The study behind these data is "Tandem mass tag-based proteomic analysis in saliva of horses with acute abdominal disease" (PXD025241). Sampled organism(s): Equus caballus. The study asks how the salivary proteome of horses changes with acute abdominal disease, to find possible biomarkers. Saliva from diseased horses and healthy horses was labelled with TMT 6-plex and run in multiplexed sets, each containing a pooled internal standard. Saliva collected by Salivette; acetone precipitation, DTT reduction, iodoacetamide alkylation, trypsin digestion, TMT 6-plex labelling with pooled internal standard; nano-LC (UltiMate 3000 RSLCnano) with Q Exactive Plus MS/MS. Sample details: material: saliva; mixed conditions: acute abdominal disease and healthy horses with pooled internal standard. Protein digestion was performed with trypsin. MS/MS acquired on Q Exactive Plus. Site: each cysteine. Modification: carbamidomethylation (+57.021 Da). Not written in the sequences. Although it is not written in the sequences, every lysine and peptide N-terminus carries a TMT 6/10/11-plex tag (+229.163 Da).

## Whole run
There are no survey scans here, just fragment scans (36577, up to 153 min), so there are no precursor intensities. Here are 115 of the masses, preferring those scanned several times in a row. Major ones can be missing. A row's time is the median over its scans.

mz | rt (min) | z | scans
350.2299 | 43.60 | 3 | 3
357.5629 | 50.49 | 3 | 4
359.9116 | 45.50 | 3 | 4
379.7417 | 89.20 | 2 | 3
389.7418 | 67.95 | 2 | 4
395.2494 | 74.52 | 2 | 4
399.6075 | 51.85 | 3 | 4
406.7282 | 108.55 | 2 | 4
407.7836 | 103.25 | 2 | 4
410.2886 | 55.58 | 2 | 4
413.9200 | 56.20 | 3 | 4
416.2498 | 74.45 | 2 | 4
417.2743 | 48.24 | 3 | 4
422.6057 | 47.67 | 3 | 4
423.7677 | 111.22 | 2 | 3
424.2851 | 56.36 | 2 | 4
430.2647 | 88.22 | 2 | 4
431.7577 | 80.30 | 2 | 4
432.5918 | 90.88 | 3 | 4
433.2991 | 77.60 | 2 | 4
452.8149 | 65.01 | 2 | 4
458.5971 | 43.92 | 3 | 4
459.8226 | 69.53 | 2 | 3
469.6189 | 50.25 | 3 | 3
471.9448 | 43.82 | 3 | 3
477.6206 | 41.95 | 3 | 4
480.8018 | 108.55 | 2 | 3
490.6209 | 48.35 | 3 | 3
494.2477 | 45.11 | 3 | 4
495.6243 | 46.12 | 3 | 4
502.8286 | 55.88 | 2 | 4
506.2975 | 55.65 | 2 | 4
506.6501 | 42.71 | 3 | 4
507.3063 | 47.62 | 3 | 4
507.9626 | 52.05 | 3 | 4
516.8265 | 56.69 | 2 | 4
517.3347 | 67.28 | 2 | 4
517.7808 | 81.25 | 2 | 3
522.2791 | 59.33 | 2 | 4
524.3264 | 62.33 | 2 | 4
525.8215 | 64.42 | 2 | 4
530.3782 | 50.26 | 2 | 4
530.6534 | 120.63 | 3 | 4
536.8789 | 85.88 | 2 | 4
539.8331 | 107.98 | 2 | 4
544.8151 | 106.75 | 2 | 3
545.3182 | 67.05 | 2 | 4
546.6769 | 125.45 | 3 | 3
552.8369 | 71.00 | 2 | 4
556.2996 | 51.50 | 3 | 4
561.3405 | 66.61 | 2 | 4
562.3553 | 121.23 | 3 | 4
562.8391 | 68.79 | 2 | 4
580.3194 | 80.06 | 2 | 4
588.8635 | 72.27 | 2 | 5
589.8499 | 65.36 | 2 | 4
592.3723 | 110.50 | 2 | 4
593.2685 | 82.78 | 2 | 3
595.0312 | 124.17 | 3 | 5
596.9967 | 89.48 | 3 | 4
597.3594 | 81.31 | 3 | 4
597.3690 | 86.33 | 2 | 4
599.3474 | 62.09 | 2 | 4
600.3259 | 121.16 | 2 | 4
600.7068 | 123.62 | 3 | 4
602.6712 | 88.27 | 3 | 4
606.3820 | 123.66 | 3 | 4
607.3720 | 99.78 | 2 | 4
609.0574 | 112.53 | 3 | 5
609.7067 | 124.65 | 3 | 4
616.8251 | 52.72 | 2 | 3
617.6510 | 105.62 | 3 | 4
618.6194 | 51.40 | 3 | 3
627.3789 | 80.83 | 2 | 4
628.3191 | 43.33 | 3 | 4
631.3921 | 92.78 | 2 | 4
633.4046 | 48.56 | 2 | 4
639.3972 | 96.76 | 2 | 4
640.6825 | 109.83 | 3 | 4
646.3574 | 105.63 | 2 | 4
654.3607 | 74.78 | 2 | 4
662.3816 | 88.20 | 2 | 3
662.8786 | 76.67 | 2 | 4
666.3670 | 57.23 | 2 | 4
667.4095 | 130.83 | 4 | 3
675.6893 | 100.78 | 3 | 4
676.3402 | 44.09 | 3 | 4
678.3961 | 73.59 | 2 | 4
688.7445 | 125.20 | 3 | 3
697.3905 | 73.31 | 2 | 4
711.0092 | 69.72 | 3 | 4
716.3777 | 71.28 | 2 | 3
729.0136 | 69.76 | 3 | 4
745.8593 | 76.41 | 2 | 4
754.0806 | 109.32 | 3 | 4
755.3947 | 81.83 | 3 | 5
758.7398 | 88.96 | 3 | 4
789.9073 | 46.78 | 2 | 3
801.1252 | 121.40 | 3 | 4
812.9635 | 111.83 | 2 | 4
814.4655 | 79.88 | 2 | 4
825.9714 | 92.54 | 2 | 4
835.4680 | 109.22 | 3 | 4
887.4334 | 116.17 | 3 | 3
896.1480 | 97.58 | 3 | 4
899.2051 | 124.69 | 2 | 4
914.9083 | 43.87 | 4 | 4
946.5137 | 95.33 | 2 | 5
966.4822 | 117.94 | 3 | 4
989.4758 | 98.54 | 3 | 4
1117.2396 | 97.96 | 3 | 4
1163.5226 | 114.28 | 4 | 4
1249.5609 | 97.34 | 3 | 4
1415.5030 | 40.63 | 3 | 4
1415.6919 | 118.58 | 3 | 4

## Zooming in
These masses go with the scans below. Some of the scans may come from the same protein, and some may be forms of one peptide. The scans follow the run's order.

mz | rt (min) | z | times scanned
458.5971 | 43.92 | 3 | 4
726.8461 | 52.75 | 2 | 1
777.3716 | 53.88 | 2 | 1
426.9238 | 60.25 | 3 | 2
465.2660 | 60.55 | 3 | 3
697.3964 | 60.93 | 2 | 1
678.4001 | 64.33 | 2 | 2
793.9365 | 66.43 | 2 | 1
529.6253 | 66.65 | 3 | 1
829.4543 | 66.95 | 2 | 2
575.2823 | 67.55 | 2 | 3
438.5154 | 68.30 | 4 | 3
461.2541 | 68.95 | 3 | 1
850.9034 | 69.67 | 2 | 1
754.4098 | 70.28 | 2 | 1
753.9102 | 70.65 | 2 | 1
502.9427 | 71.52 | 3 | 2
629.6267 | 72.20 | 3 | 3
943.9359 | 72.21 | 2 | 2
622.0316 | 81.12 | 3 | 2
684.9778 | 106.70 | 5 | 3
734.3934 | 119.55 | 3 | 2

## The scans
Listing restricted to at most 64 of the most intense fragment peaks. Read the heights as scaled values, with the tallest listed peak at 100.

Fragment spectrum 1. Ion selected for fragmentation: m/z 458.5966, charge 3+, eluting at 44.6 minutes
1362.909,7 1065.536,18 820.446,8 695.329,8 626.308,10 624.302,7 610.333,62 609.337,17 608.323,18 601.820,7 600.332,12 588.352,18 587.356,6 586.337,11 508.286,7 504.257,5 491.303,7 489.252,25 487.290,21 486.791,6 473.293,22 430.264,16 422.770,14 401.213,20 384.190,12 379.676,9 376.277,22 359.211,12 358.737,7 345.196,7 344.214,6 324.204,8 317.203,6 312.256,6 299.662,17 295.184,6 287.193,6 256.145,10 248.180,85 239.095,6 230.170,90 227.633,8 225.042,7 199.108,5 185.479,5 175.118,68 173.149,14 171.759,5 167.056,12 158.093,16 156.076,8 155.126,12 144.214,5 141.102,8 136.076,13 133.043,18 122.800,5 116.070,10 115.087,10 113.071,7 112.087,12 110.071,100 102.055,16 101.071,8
Top candidate: EKQEPER - strong, 95%
From: Albumin (ALB, P35747)
Assigned peaks:
* 230.17 = intact tag
* 175.12 = y1
* 487.29 = b4 2+
* 401.21 = y3
* 158.09 = y1-NH3
* 102.06 = immonium E
* 422.77 = b3 2+
* 112.09 = immonium R-NH3
* 600.33 = b6 2+
* 359.21 = b1
* 384.19 = y3-NH3
* 101.07 = immonium Q
* 508.29 = y6 2+
* 358.74 = b2 2+

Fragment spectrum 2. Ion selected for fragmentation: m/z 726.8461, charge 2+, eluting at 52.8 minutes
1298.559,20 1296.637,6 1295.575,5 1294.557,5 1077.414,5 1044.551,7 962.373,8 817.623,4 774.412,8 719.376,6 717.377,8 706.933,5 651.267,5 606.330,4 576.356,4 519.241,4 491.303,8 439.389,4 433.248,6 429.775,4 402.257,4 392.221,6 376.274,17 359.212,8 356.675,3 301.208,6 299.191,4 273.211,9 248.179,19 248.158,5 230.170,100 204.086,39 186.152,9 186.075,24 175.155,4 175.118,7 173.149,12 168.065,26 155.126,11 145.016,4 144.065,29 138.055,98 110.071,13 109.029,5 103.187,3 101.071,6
Top candidate: ECCPADDK - strong, 85%
From: Albumin (ALB, P35747)
Assigned peaks:
* 230.17 = intact tag
* 376.27 = y1
* 491.30 = y2
* 962.37 = b6
* 774.41 = y5
* 359.21 = b1
* 1077.41 = b7
* 651.27 = a3
* 519.24 = b2
* 606.33 = y3

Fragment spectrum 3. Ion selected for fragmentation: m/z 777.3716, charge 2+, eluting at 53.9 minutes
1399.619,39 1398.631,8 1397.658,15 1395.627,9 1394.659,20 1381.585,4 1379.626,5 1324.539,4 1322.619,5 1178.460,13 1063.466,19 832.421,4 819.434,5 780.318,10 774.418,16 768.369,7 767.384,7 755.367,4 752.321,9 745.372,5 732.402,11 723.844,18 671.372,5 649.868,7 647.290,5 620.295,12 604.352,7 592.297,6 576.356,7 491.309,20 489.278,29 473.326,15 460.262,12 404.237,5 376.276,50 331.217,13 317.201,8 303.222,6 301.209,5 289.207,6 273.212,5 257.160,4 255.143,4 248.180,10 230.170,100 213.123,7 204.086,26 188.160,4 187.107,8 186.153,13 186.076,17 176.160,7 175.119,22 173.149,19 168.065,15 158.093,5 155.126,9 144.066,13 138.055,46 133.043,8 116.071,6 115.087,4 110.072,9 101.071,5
Against scan 2, the neutral mass is about 101.05 Da heavier. Shared peaks include scan 2's y1, y2 and y5. Moved by the same mass: scan 2's b1 to 460.26 (b2 here), b2 to 620.30 (b3 here), b7 to 1178.46 (b8 here).
Top candidate: TECCPADDK - very strong, 99%
From: Albumin (ALB, P35747)
Assigned peaks:
* 230.17 = intact tag
* 376.28 = y1
* 491.31 = y2
* 774.42 = y5
* 331.22 = b1
* 1178.46 = b8
* 620.30 = b3
* 460.26 = b2
* 780.32 = b4
* 752.32 = a4
* 133.04 = immonium C(cam)
* 768.37 = prec-H2O 2+
* 592.30 = a3
* 303.22 = a1

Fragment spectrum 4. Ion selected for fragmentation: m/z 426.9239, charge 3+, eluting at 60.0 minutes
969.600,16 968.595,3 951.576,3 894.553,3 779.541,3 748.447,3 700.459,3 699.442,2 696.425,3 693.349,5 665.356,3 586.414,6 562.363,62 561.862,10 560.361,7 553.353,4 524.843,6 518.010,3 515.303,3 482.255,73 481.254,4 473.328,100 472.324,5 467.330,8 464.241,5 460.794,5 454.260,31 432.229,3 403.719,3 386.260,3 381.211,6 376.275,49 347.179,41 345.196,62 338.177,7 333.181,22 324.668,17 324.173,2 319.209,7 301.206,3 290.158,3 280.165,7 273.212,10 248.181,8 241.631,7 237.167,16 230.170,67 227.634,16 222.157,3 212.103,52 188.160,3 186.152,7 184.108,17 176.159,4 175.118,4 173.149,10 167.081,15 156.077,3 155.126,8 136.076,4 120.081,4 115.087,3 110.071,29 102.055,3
Top candidate: DHPNLPK - very strong, 98%
From: Albumin (ALB, P35747)
Assigned peaks:
* 473.33 = y2
* 482.26 = b2
* 230.17 = intact tag
* 345.20 = b1
* 212.10 = int(PN)
* 376.28 = y1
* 347.18 = b4 2+
* 454.26 = a2
* 110.07 = immonium H
* 184.11 = int(PN-CO)
* 237.17 = y2 2+
* 338.18 = b4-H2O 2+
* 241.63 = b2 2+
* 586.41 = y3
* 693.35 = b4
* 464.24 = b2-H2O
* 700.46 = y4
* 665.36 = a4
* 290.16 = b3 2+
* 403.72 = b5 2+

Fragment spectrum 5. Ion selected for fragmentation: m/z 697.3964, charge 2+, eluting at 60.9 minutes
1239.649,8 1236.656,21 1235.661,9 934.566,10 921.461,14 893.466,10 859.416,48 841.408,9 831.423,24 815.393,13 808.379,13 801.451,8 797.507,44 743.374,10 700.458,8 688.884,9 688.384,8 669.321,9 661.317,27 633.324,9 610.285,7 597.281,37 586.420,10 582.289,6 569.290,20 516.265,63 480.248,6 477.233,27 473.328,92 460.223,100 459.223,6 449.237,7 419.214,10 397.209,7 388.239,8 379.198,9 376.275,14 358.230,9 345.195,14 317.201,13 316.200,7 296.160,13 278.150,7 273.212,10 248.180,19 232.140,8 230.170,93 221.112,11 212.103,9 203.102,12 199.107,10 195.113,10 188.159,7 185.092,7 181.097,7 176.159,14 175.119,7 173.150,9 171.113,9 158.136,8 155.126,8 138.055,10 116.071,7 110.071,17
Relative to scan 4, this peptide measures about 115.03 Da heavier. The peaks in common include scan 4's b1, y1, y2 and y4. Moved by the same mass: that scan's b2 to 597.28 (b3 here), b4 to 808.38 (b5 here).
Top candidate: DDHPNLPK - very strong, 99%
From: Albumin (ALB, P35747)
Assigned peaks:
* 460.22 = b2
* 230.17 = intact tag
* 473.33 = y2
* 797.51 = y5
* 597.28 = b3
* 569.29 = a3
* 110.07 = immonium H
* 921.46 = b6
* 376.28 = y1
* 345.20 = b1
* 808.38 = b5
* 317.20 = a1
* 934.57 = y6
* 893.47 = a6
* 688.88 = prec-NH3 2+
* 700.46 = y4
* 688.38 = prec-H2O 2+

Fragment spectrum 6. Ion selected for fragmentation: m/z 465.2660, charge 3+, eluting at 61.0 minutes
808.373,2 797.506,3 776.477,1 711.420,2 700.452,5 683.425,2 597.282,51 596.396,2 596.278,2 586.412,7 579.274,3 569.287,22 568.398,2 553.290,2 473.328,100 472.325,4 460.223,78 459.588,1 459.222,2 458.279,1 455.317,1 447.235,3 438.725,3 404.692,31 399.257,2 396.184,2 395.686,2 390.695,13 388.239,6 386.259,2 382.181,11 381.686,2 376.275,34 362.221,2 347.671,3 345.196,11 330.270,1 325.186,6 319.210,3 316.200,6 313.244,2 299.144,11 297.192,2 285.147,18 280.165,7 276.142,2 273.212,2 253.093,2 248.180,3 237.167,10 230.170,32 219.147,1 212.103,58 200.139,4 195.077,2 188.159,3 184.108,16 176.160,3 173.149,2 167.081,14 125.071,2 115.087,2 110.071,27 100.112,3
The same neutral mass as scan 5, at another charge and at about the same time. Recurring here: that scan's b1, b2, b3, b5, y1, y2, y4 and y5.
Top candidate: DDHPNLPK - very strong, 99%
From: Albumin (ALB, P35747)
Assigned peaks:
* 473.33 = y2
* 460.22 = b2
* 212.10 = int(PN)
* 597.28 = b3
* 376.28 = y1
* 230.17 = intact tag
* 404.69 = b5 2+
* 110.07 = immonium H
* 569.29 = a3
* 184.11 = int(PN-CO)
* 299.14 = b3 2+
* 345.20 = b1
* 237.17 = y2 2+
* 586.41 = y3
* 325.19 = int(PNL)
* 700.45 = y4
* 579.27 = b3-H2O
* 797.51 = y5
* 347.67 = b4 2+
* 253.09 = int(DH)
* 683.43 = y4-NH3
* 399.26 = y5 2+
* 808.37 = b5
* 395.69 = b5-H2O 2+
* 568.40 = y3-H2O
* 455.32 = y2-H2O
* 459.59 = prec-NH3 3+

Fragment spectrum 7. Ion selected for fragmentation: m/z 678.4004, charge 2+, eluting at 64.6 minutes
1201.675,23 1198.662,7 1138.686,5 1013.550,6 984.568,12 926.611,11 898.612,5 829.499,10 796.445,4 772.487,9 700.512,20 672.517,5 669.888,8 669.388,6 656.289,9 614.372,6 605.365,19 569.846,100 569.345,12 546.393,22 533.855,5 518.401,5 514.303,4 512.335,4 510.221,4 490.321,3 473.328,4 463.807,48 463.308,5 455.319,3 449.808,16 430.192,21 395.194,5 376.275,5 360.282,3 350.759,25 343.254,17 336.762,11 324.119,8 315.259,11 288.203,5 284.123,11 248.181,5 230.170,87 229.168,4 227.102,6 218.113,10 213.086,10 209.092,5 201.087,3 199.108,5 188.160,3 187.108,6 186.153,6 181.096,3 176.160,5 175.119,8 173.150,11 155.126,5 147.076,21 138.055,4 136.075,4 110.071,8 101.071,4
Top candidate: LKPEPDAQ - very strong, 98%
From: Albumin (ALB, P35747)
Assigned peaks:
* 569.85 = b6 2+
* 230.17 = intact tag
* 463.81 = b4 2+
* 430.19 = y4
* 147.08 = y1
* 700.51 = b2
* 605.37 = b7 2+
* 343.25 = b1
* 315.26 = a1
* 926.61 = b4
* 284.12 = int(PDA)
* 218.11 = y2
* 213.09 = int(PD)
* 656.29 = y6
* 669.89 = prec-NH3 2+
* 227.10 = int(PE)
* 1013.55 = y7
* 669.39 = prec-H2O 2+
* 209.09 = int(PE-H2O)
* 1138.69 = b6
* 672.52 = a2
* 898.61 = a4
* 199.11 = int(PE-CO)
* 510.22 = int(PEPDA)
* 101.07 = immonium Q
* 512.34 = b5 2+
* 455.32 = int(KP)
* 201.09 = y2-NH3

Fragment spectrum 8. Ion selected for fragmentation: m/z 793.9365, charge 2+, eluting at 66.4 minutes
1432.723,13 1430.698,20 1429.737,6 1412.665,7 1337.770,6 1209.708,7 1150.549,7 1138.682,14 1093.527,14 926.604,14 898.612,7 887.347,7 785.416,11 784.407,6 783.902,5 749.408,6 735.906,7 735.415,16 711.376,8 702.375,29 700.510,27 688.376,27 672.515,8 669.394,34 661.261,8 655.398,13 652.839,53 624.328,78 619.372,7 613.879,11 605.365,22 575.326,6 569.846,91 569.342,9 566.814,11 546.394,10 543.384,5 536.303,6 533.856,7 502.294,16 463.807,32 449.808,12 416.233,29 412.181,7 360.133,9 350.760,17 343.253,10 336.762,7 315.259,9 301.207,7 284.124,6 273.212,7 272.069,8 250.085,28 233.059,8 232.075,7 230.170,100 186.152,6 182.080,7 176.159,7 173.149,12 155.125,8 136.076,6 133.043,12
Compared with scan 7, the neutral mass is about 231.07 Da heavier. Shared peaks include scan 7's b1, b2, b4, b6, b6 2+ and b7 2+. Shifted by that mass: that scan's y4 to 661.26 (y6 here), y6 to 887.35 (y8 here).
Top candidate: LKPEPDAQCA - very strong, 99%
From: Albumin (ALB, P35747)
Assigned peaks:
* 230.17 = intact tag
* 569.85 = b6 2+
* 669.39 = b8 2+
* 250.09 = y2
* 700.51 = b2
* 605.37 = b7 2+
* 1138.68 = b6
* 926.60 = b4
* 133.04 = immonium C(cam)
* 785.42 = prec-NH3 2+
* 343.25 = b1
* 360.13 = y3-H2O
* 315.26 = a1
* 661.26 = y6
* 672.52 = a2
* 232.08 = y2-H2O
* 887.35 = y8
* 898.61 = a4
* 1209.71 = b7
* 412.18 = int(PDAQ)
* 749.41 = b9 2+
* 1337.77 = b8
* 284.12 = int(PDA)

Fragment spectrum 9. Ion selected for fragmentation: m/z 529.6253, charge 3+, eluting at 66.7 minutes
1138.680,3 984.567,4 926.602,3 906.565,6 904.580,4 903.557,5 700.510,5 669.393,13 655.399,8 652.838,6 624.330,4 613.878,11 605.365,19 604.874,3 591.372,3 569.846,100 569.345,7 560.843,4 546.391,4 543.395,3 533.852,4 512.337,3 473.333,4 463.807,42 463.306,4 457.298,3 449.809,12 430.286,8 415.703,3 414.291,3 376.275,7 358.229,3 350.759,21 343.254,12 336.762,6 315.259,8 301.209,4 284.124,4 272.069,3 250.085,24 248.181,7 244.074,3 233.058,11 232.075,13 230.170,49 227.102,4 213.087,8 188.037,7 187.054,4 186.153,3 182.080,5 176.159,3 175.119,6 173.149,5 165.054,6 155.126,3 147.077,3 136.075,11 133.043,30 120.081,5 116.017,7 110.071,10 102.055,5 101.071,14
Same neutral mass as scan 8, at another charge and at about the same time. Recurring here: scan 8's b1, b2, b4, b6, b6 2+, b7 2+, b8 2+ and y2.
Top candidate: LKPEPDAQCA - very strong, 99%
From: Albumin (ALB, P35747)
Assigned peaks:
* 569.85 = b6 2+
* 230.17 = intact tag
* 463.81 = b4 2+
* 133.04 = immonium C(cam)
* 250.09 = y2
* 350.76 = b2 2+
* 605.37 = b7 2+
* 101.07 = immonium Q
* 232.08 = y2-H2O
* 669.39 = b8 2+
* 343.25 = b1
* 315.26 = a1
* 213.09 = int(PD)
* 102.06 = immonium E
* 700.51 = b2
* 227.10 = int(PE)
* 284.12 = int(PDA)
* 560.84 = b6-H2O 2+
* 1138.68 = b6
* 926.60 = b4
* 512.34 = b5 2+

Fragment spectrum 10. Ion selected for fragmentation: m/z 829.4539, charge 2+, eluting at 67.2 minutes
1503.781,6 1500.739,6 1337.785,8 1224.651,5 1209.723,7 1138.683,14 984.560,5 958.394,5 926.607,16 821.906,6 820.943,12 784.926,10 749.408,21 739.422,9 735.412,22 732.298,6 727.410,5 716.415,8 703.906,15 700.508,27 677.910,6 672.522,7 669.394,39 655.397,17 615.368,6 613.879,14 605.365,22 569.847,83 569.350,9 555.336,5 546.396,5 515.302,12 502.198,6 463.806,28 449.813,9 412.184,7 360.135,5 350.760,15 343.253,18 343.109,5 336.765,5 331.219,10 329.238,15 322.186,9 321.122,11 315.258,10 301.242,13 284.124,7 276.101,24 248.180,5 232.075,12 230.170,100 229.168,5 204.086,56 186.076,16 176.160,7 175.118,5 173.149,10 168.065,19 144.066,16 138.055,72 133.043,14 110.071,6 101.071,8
Relative to scan 8, this peptide measures about 71.03 Da heavier. Recurring here: scan 8's b4, b6, b6 2+, b7, b7 2+, b8, b8 2+ and b9 2+. Moved by the same mass: scan 8's y2 to 321.12 (y3 here), y6 to 732.30 (y7 here), y8 to 958.39 (y9 here).
Top candidate: LKPEPDAQCAA - very strong, 99%
From: Albumin (ALB, P35747)
Assigned peaks:
* 230.17 = intact tag
* 569.85 = b6 2+
* 669.39 = b8 2+
* 700.51 = b2
* 605.37 = b7 2+
* 749.41 = b9 2+
* 343.25 = b1
* 926.61 = b4
* 1138.68 = b6
* 133.04 = immonium C(cam)
* 820.94 = prec-NH3 2+
* 321.12 = y3
* 784.93 = b10 2+
* 315.26 = a1
* 101.07 = immonium Q
* 1337.79 = b8
* 1209.72 = b7
* 284.12 = int(PDA)
* 672.52 = a2
* 412.18 = int(PDAQ)
* 732.30 = y7
* 958.39 = y9
* 360.14 = int(AQC)

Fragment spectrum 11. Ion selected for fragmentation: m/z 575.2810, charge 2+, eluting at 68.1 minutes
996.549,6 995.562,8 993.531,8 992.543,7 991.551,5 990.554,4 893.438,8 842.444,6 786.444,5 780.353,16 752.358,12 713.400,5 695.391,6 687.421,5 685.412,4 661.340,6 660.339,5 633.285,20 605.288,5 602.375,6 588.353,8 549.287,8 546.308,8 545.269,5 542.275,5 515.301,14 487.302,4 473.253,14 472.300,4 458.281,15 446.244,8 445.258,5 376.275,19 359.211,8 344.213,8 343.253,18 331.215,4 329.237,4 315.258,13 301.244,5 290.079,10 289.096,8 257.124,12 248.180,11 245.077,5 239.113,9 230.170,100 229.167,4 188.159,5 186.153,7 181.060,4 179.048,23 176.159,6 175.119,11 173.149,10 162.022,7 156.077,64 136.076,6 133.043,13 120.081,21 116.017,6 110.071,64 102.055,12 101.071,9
Top candidate: NECFLTH - very strong, 99%
From: Albumin (ALB, P35747)
Assigned peaks:
* 230.17 = intact tag
* 110.07 = immonium H
* 156.08 = y1
* 120.08 = immonium F
* 633.29 = b3
* 780.35 = b4
* 473.25 = b2
* 133.04 = immonium C(cam)
* 257.12 = y2
* 102.06 = immonium E
* 752.36 = a4
* 239.11 = y2-H2O
* 893.44 = b5
* 344.21 = b1
* 605.29 = a3
* 445.26 = a2

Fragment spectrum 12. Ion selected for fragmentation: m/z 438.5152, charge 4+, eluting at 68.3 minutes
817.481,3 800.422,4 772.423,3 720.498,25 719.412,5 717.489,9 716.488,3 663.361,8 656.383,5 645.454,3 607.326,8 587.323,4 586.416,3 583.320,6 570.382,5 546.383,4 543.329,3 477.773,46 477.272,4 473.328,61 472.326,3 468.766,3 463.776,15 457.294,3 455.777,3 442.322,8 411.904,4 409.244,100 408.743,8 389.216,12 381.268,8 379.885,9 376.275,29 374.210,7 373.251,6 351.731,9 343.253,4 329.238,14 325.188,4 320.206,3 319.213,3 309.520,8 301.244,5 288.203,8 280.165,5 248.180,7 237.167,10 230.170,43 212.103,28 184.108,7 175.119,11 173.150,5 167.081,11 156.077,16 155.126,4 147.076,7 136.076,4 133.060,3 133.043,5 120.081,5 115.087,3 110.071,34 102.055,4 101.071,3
Compared with scan 5, the neutral mass is about 357.25 Da heavier. Shared peaks include scan 5's y1 and y2. Shifted by that mass: scan 5's b2 to 817.48 (b3 here).
Top candidate: KDDHPNLPK - very strong, 98%
From: Albumin (ALB, P35747)
Assigned peaks:
* 409.24 = b3 2+
* 473.33 = y2
* 477.77 = b4 2+
* 230.17 = intact tag
* 110.07 = immonium H
* 376.28 = y1
* 212.10 = int(PN)
* 389.22 = b6 3+
* 237.17 = y2 2+
* 351.73 = b2 2+
* 184.11 = int(PN-CO)
* 583.32 = b6 2+
* 325.19 = int(PNL)
* 586.42 = y3
* 468.77 = b4-H2O 2+
* 817.48 = b3

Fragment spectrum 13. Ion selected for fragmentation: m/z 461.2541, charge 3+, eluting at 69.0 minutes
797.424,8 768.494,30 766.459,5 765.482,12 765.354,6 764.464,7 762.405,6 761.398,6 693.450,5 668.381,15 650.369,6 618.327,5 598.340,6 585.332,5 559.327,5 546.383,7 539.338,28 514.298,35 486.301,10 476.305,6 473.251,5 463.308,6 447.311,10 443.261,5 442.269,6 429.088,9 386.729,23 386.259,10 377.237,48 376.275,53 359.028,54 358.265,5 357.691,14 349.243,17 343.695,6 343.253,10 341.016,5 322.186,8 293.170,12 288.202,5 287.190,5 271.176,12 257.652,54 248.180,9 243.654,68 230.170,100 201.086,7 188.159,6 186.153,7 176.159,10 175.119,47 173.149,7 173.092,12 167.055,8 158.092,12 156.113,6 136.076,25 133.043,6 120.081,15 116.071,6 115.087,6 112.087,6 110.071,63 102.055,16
Top candidate: FHAEEYK - very strong, 99%
From: Albumin (ALB, P35747)
Assigned peaks:
* 230.17 = intact tag
* 110.07 = immonium H
* 257.65 = b2 2+
* 376.28 = y1
* 377.24 = b1
* 514.30 = b2
* 539.34 = y2
* 136.08 = immonium Y
* 349.24 = a1
* 102.06 = immonium E
* 120.08 = immonium F
* 668.38 = y3
* 357.69 = b4 2+
* 293.17 = b3 2+
* 486.30 = a2
* 797.42 = y4
* 650.37 = y3-H2O
* 585.33 = b3
* 358.27 = y1-H2O

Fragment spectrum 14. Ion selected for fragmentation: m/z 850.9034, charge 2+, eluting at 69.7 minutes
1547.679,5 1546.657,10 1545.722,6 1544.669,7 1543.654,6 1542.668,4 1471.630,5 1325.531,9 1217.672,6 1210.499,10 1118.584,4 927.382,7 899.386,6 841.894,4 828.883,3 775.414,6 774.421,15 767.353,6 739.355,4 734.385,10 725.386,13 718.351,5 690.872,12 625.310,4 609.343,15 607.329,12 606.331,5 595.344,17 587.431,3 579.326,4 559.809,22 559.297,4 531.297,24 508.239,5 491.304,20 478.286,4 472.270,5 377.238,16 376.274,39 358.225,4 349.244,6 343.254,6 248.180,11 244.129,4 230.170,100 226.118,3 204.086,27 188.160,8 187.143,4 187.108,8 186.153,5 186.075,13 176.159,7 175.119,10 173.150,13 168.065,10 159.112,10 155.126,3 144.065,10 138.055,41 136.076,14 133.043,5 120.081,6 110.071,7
Against scan 3, this peptide measures about 147.06 Da heavier. Shared peaks include scan 3's y1, y2 and y5. Moved by the same mass: that scan's b1 to 478.29 (b2 here), b2 to 607.33 (b3 here), b3 to 767.35 (b4 here), b4 to 927.38 (b5 here), b8 to 1325.53 (b9 here).
Top candidate: FTECCPADDK - very strong, 99%
From: Albumin (ALB, P35747)
Assigned peaks:
* 230.17 = intact tag
* 376.27 = y1
* 491.30 = y2
* 377.24 = b1
* 774.42 = y5
* 607.33 = b3
* 1210.50 = b8
* 1325.53 = b9
* 927.38 = b5
* 349.24 = a1
* 767.35 = b4
* 120.08 = immonium F
* 606.33 = y3
* 133.04 = immonium C(cam)
* 478.29 = b2
* 841.89 = prec-H2O 2+
* 579.33 = a3

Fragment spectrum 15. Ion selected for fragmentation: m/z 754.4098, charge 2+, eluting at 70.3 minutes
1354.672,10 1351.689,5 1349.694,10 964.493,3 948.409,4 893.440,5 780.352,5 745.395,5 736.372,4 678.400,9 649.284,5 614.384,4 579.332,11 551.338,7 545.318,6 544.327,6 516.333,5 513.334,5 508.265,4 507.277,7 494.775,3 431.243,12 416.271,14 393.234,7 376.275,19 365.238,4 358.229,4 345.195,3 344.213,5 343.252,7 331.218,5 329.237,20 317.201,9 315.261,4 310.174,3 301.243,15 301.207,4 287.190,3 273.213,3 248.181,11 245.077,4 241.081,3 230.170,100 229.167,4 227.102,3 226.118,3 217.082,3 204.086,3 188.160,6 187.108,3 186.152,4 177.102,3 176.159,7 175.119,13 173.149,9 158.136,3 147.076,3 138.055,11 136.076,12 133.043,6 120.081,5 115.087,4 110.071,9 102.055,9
Top candidate: NECFLTHK via the M+1 peak - moderate, 75%
From: Albumin (ALB, P35747), if the peptide is right
Assigned peaks:
* 230.17 = intact tag
* 376.28 = y1
* 102.06 = immonium E
* 110.07 = immonium H
* 133.04 = immonium C(cam)
* 344.21 = b1
* 893.44 = b5
* 513.33 = y2
* 745.40 = prec-NH3 2+
* 780.35 = b4
* 120.08 = immonium F
* 614.38 = y3

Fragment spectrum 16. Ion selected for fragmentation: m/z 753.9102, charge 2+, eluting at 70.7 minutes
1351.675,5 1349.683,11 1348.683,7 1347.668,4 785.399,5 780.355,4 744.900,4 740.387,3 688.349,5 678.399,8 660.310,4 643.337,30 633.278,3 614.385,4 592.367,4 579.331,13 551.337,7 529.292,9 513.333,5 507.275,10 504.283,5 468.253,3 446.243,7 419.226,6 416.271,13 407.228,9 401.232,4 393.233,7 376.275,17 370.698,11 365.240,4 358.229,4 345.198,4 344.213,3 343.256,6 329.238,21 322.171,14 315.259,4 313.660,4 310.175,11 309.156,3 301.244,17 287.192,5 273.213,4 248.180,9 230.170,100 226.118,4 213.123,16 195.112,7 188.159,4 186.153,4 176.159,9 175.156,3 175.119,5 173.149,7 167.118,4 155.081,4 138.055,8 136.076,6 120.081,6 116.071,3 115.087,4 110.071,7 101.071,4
Relative to scan 11, the neutral mass is about 357.26 Da heavier. The peaks in common include scan 11's b1, b3 and b4. Moved by the same mass: scan 11's y1 to 513.33 (y2 here), y2 to 614.39 (y3 here).
Top candidate: NECFLTHK - moderate, 80%
From: Albumin (ALB, P35747), if the peptide is right
Assigned peaks:
* 230.17 = intact tag
* 376.28 = y1
* 110.07 = immonium H
* 120.08 = immonium F
* 513.33 = y2
* 744.90 = prec-H2O 2+
* 780.36 = b4
* 614.39 = y3
* 344.21 = b1
* 633.28 = b3

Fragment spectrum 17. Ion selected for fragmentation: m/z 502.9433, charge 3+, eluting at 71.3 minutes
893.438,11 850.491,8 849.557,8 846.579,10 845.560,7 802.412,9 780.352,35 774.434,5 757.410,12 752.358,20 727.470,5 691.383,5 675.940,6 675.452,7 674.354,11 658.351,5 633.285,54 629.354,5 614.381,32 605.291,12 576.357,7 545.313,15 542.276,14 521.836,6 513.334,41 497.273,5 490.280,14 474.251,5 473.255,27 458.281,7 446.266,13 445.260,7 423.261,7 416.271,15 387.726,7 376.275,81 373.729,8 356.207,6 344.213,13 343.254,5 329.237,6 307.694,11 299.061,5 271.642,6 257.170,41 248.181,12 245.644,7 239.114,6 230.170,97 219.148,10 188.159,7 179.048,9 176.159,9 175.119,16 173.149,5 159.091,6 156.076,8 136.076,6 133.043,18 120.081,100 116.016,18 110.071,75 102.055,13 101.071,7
Compared with scan 11, the neutral mass is about 357.26 Da heavier. Shared peaks include that scan's b1, b2, b3, b4 and b5. Shifted by that mass: that scan's y1 to 513.33 (y2 here), y2 to 614.38 (y3 here).
Top candidate: NECFLTHK - very strong, 99%
From: Albumin (ALB, P35747)
Assigned peaks:
* 120.08 = immonium F
* 230.17 = intact tag
* 376.28 = y1
* 110.07 = immonium H
* 633.29 = b3
* 513.33 = y2
* 257.17 = y2 2+
* 780.35 = b4
* 614.38 = y3
* 473.26 = b2
* 752.36 = a4
* 133.04 = immonium C(cam)
* 102.06 = immonium E
* 344.21 = b1
* 605.29 = a3
* 307.69 = y3 2+
* 893.44 = b5
* 445.26 = a2
* 239.11 = int(TH)
* 727.47 = y4

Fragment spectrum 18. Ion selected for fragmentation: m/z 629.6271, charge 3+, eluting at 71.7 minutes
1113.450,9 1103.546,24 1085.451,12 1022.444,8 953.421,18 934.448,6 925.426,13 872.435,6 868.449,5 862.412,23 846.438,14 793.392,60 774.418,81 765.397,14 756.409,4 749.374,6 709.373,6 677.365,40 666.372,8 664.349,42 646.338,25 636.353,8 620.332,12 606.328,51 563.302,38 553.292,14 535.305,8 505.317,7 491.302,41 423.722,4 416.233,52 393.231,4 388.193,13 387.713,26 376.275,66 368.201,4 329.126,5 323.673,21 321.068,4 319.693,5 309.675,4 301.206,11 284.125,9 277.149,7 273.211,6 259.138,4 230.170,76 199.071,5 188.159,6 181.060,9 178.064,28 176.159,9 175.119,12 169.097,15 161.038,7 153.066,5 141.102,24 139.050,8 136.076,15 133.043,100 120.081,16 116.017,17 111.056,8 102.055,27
Compared with scan 14, this peptide measures about 186.07 Da heavier. The peaks in common include that scan's y1, y2, y3 and y5. Moved by the same mass: scan 14's b1 to 563.30 (b3 here), b2 to 664.35 (b4 here), b3 to 793.39 (b5 here), b4 to 953.42 (b6 here), b5 to 1113.45 (b7 here).
Top candidate: ADFTECCPADDK - very strong, 99%
From: Albumin (ALB, P35747)
Assigned peaks:
* 133.04 = immonium C(cam)
* 774.42 = y5
* 230.17 = intact tag
* 376.28 = y1
* 793.39 = b5
* 416.23 = b2
* 606.33 = y3
* 664.35 = b4
* 491.30 = y2
* 677.37 = y4
* 563.30 = b3
* 102.06 = immonium E
* 387.71 = y5 2+
* 646.34 = b4-H2O
* 141.10 = int(PA-CO)
* 953.42 = b6
* 120.08 = immonium F
* 169.10 = int(PA)
* 765.40 = a5
* 925.43 = a6
* 1085.45 = a7
* 301.21 = b1
* 1113.45 = b7
* 284.13 = int(PAD)
* 636.35 = a4
* 535.31 = a3
* 934.45 = y6
* 273.21 = a1
* 329.13 = int(CPA)
* 321.07 = int(CC)
* 756.41 = y5-H2O

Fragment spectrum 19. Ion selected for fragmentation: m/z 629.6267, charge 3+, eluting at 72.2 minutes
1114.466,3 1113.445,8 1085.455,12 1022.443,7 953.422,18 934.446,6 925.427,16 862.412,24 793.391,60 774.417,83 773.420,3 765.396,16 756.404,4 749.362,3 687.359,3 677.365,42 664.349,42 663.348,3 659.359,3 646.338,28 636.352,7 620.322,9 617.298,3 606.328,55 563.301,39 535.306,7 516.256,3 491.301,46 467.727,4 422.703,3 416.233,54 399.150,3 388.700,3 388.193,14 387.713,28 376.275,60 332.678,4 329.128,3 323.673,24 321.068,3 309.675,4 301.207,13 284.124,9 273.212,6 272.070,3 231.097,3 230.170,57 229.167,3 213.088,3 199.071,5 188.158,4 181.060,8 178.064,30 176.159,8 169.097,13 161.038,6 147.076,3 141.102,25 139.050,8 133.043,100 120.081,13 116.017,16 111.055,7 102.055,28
Same precursor as scan 18. The peaks in common include scan 18's b7, y1, y2, y3, y4, y5, y5 2+ and y6.
Top candidate: ADFTECCPADDK - very strong, 99%
From: Albumin (ALB, P35747)
Assigned peaks:
* 133.04 = immonium C(cam)
* 774.42 = y5
* 376.28 = y1
* 793.39 = b5
* 230.17 = intact tag
* 606.33 = y3
* 416.23 = b2
* 491.30 = y2
* 664.35 = b4
* 677.37 = y4
* 563.30 = b3
* 387.71 = y5 2+
* 646.34 = b4-H2O
* 102.06 = immonium E
* 141.10 = int(PA-CO)
* 953.42 = b6
* 765.40 = a5
* 925.43 = a6
* 120.08 = immonium F
* 169.10 = int(PA)
* 301.21 = b1
* 1085.46 = a7
* 284.12 = int(PAD)
* 1113.45 = b7
* 535.31 = a3
* 636.35 = a4
* 273.21 = a1
* 934.45 = y6
* 756.40 = y5-H2O
* 467.73 = y6 2+
* 399.15 = int(PADD)
* 321.07 = int(CC)
* 213.09 = int(TE-H2O)
* 231.10 = int(TE)
* 329.13 = int(CPA)
* 659.36 = y4-H2O

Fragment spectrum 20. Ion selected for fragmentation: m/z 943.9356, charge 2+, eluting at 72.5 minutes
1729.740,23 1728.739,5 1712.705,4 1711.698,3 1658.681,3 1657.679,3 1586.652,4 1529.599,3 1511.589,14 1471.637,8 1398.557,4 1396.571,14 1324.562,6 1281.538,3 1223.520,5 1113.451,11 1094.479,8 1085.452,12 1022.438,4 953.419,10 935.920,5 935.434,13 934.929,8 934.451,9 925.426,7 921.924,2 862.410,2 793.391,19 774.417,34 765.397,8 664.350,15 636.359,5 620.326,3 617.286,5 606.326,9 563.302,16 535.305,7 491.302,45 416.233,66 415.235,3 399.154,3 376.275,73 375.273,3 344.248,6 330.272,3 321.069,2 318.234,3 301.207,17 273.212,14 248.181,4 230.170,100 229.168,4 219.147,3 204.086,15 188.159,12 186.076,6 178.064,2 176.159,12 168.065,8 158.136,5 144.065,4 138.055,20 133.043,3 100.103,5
Same neutral mass as scan 19, at another charge and at about the same time. Shared peaks include scan 19's b5, b6, b7, y1, y2, y3, y5 and y6.
Top candidate: ADFTECCPADDK - very strong, 99%
From: Albumin (ALB, P35747)
Assigned peaks:
* 230.17 = intact tag
* 376.28 = y1
* 416.23 = b2
* 491.30 = y2
* 774.42 = y5
* 793.39 = b5
* 301.21 = b1
* 563.30 = b3
* 664.35 = b4
* 1396.57 = b10
* 273.21 = a1
* 1511.59 = b11
* 935.43 = prec-H2O 2+ isotope
* 1085.45 = a7
* 1113.45 = b7
* 953.42 = b6
* 606.33 = y3
* 934.45 = y6
* 1094.48 = y7
* 934.93 = prec-H2O 2+
* 1471.64 = y10
* 765.40 = a5
* 535.31 = a3
* 925.43 = a6
* 1324.56 = y9
* 1223.52 = y8
* 1586.65 = y11
* 133.04 = immonium C(cam)
* 1281.54 = b9
* 321.07 = int(CC)

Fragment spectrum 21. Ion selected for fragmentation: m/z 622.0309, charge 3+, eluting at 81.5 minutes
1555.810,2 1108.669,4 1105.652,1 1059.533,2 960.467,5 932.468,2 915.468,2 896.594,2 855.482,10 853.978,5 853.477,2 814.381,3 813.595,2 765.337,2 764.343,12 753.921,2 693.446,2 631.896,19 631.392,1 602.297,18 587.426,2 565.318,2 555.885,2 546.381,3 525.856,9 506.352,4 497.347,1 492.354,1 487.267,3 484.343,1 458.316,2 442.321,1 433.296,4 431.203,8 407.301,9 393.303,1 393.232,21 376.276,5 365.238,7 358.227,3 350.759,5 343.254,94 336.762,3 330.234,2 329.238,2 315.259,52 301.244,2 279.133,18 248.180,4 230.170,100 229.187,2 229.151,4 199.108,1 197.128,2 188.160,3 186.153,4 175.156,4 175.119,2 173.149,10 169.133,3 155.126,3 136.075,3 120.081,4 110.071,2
Top candidate: QEDPDKFLGK - very strong, 99%
From: Albumin (ALB, P35747)
Assigned peaks:
* 230.17 = intact tag
* 631.90 = y7 2+
* 602.30 = b3
* 525.86 = y5 2+
* 376.28 = y1
* 433.30 = y2
* 120.08 = immonium F
* 358.23 = b1
* 814.38 = b5
* 487.27 = b2
* 546.38 = y3
* 693.45 = y4
* 753.92 = y9 2+
* 330.23 = a1

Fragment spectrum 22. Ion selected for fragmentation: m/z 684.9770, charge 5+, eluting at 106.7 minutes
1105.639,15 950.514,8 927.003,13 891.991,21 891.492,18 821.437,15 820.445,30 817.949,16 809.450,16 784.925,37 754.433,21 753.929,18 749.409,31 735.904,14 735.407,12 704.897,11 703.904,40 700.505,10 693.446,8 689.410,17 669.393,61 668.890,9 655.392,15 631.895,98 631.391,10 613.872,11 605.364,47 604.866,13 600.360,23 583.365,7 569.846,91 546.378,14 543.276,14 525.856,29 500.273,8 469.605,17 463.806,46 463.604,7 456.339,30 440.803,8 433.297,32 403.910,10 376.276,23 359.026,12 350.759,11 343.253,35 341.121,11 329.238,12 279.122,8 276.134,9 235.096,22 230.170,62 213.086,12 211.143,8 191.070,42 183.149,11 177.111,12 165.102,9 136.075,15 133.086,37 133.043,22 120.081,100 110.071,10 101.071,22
Relative to scan 21, the neutral mass is about 1556.78 Da heavier. Recurring here: that scan's y1, y2, y3, y4, y5 2+, y7 2+ and y9 2+.
Top candidate: LKPEPDAQCAAFQEDPDKFLGK - very strong, 99%
From: Albumin (ALB, P35747)
Assigned peaks:
* 120.08 = immonium F
* 631.90 = y7 2+
* 569.85 = b6 2+
* 230.17 = intact tag
* 669.39 = b8 2+
* 605.36 = b7 2+
* 463.81 = b4 2+
* 784.93 = b10 2+
* 343.25 = b1
* 433.30 = y2
* 749.41 = b9 2+
* 820.45 = b11 2+
* 525.86 = y5 2+
* 376.28 = y1
* 133.04 = immonium C(cam)
* 101.07 = immonium Q
* 891.99 = y11 2+ isotope
* 754.43 = y9 2+ isotope
* 753.93 = y9 2+
* 891.49 = y11 2+
* 689.41 = y8 2+
* 809.45 = y10-NH3 2+
* 546.38 = y3
* 927.00 = y12 2+
* 213.09 = int(PD)
* 350.76 = b2 2+
* 700.51 = b2
* 276.13 = int(FQ)
* 693.45 = y4
* 583.37 = y6 2+

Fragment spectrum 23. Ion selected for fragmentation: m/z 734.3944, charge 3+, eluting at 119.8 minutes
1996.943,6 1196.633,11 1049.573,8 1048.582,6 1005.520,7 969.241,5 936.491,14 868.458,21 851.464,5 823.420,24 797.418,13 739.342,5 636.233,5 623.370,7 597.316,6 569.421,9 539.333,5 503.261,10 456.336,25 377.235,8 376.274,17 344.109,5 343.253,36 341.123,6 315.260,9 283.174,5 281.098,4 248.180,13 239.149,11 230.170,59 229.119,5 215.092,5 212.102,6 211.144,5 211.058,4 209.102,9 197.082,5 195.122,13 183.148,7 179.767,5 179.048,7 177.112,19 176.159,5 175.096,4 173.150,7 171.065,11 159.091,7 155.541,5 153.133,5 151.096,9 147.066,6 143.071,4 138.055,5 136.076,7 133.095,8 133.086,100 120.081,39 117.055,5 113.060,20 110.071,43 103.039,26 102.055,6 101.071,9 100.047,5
Relative to scan 13, this peptide measures about 819.42 Da heavier. Recurring here: scan 13's b1, y1, y2 and y4.
Top candidate: FYGPELLFHAEEYK - very strong, 99%
From: Albumin (ALB, P35747)
Assigned peaks:
* 230.17 = intact tag
* 110.07 = immonium H
* 120.08 = immonium F
* 823.42 = b5
* 868.46 = y5
* 376.27 = y1
* 936.49 = b6
* 797.42 = y4
* 1196.63 = b8
* 503.26 = y6 2+
* 377.24 = b1
* 1049.57 = b7
* 1005.52 = y6
* 136.08 = immonium Y
* 102.06 = immonium E
* 597.32 = b3
* 539.33 = y2

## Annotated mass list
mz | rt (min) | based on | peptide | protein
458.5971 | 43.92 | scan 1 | EKQEPER | ALB
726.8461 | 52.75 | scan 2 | ECCPADDK | ALB
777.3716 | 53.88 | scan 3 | TECCPADDK | ALB
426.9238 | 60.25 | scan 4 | DHPNLPK | ALB
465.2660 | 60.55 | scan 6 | DDHPNLPK | ALB
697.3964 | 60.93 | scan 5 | DDHPNLPK | ALB
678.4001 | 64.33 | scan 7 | LKPEPDAQ | ALB
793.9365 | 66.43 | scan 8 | LKPEPDAQCA | ALB
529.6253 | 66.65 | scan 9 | LKPEPDAQCA | ALB
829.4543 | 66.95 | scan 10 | LKPEPDAQCAA | ALB
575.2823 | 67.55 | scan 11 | NECFLTH | ALB
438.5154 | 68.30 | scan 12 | KDDHPNLPK | ALB
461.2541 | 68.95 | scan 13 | FHAEEYK | ALB
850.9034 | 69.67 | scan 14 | FTECCPADDK | ALB
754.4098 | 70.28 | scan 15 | NECFLTHK via the M+1 peak (uncertain) | ALB, if the peptide is right
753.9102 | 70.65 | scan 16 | NECFLTHK (uncertain) | ALB, if the peptide is right
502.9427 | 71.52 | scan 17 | NECFLTHK | ALB
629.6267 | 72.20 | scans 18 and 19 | ADFTECCPADDK | ALB
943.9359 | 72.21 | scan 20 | ADFTECCPADDK | ALB
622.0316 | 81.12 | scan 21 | QEDPDKFLGK | ALB
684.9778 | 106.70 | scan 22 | LKPEPDAQCAAFQEDPDKFLGK | ALB
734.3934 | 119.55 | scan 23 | FYGPELLFHAEEYK | ALB

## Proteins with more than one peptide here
- Scans 1, 2, 3, 4, 5, 6, 7, 8, 9, 10, 11, 12, 13, 14, 17, 18, 19, 20, 21, 22 and 23: 17 peptides of Albumin (ALB, P35747). These scans cover residues 116-160 and 172-197 of its 607 residues. Scans 15 and 16 may belong here too.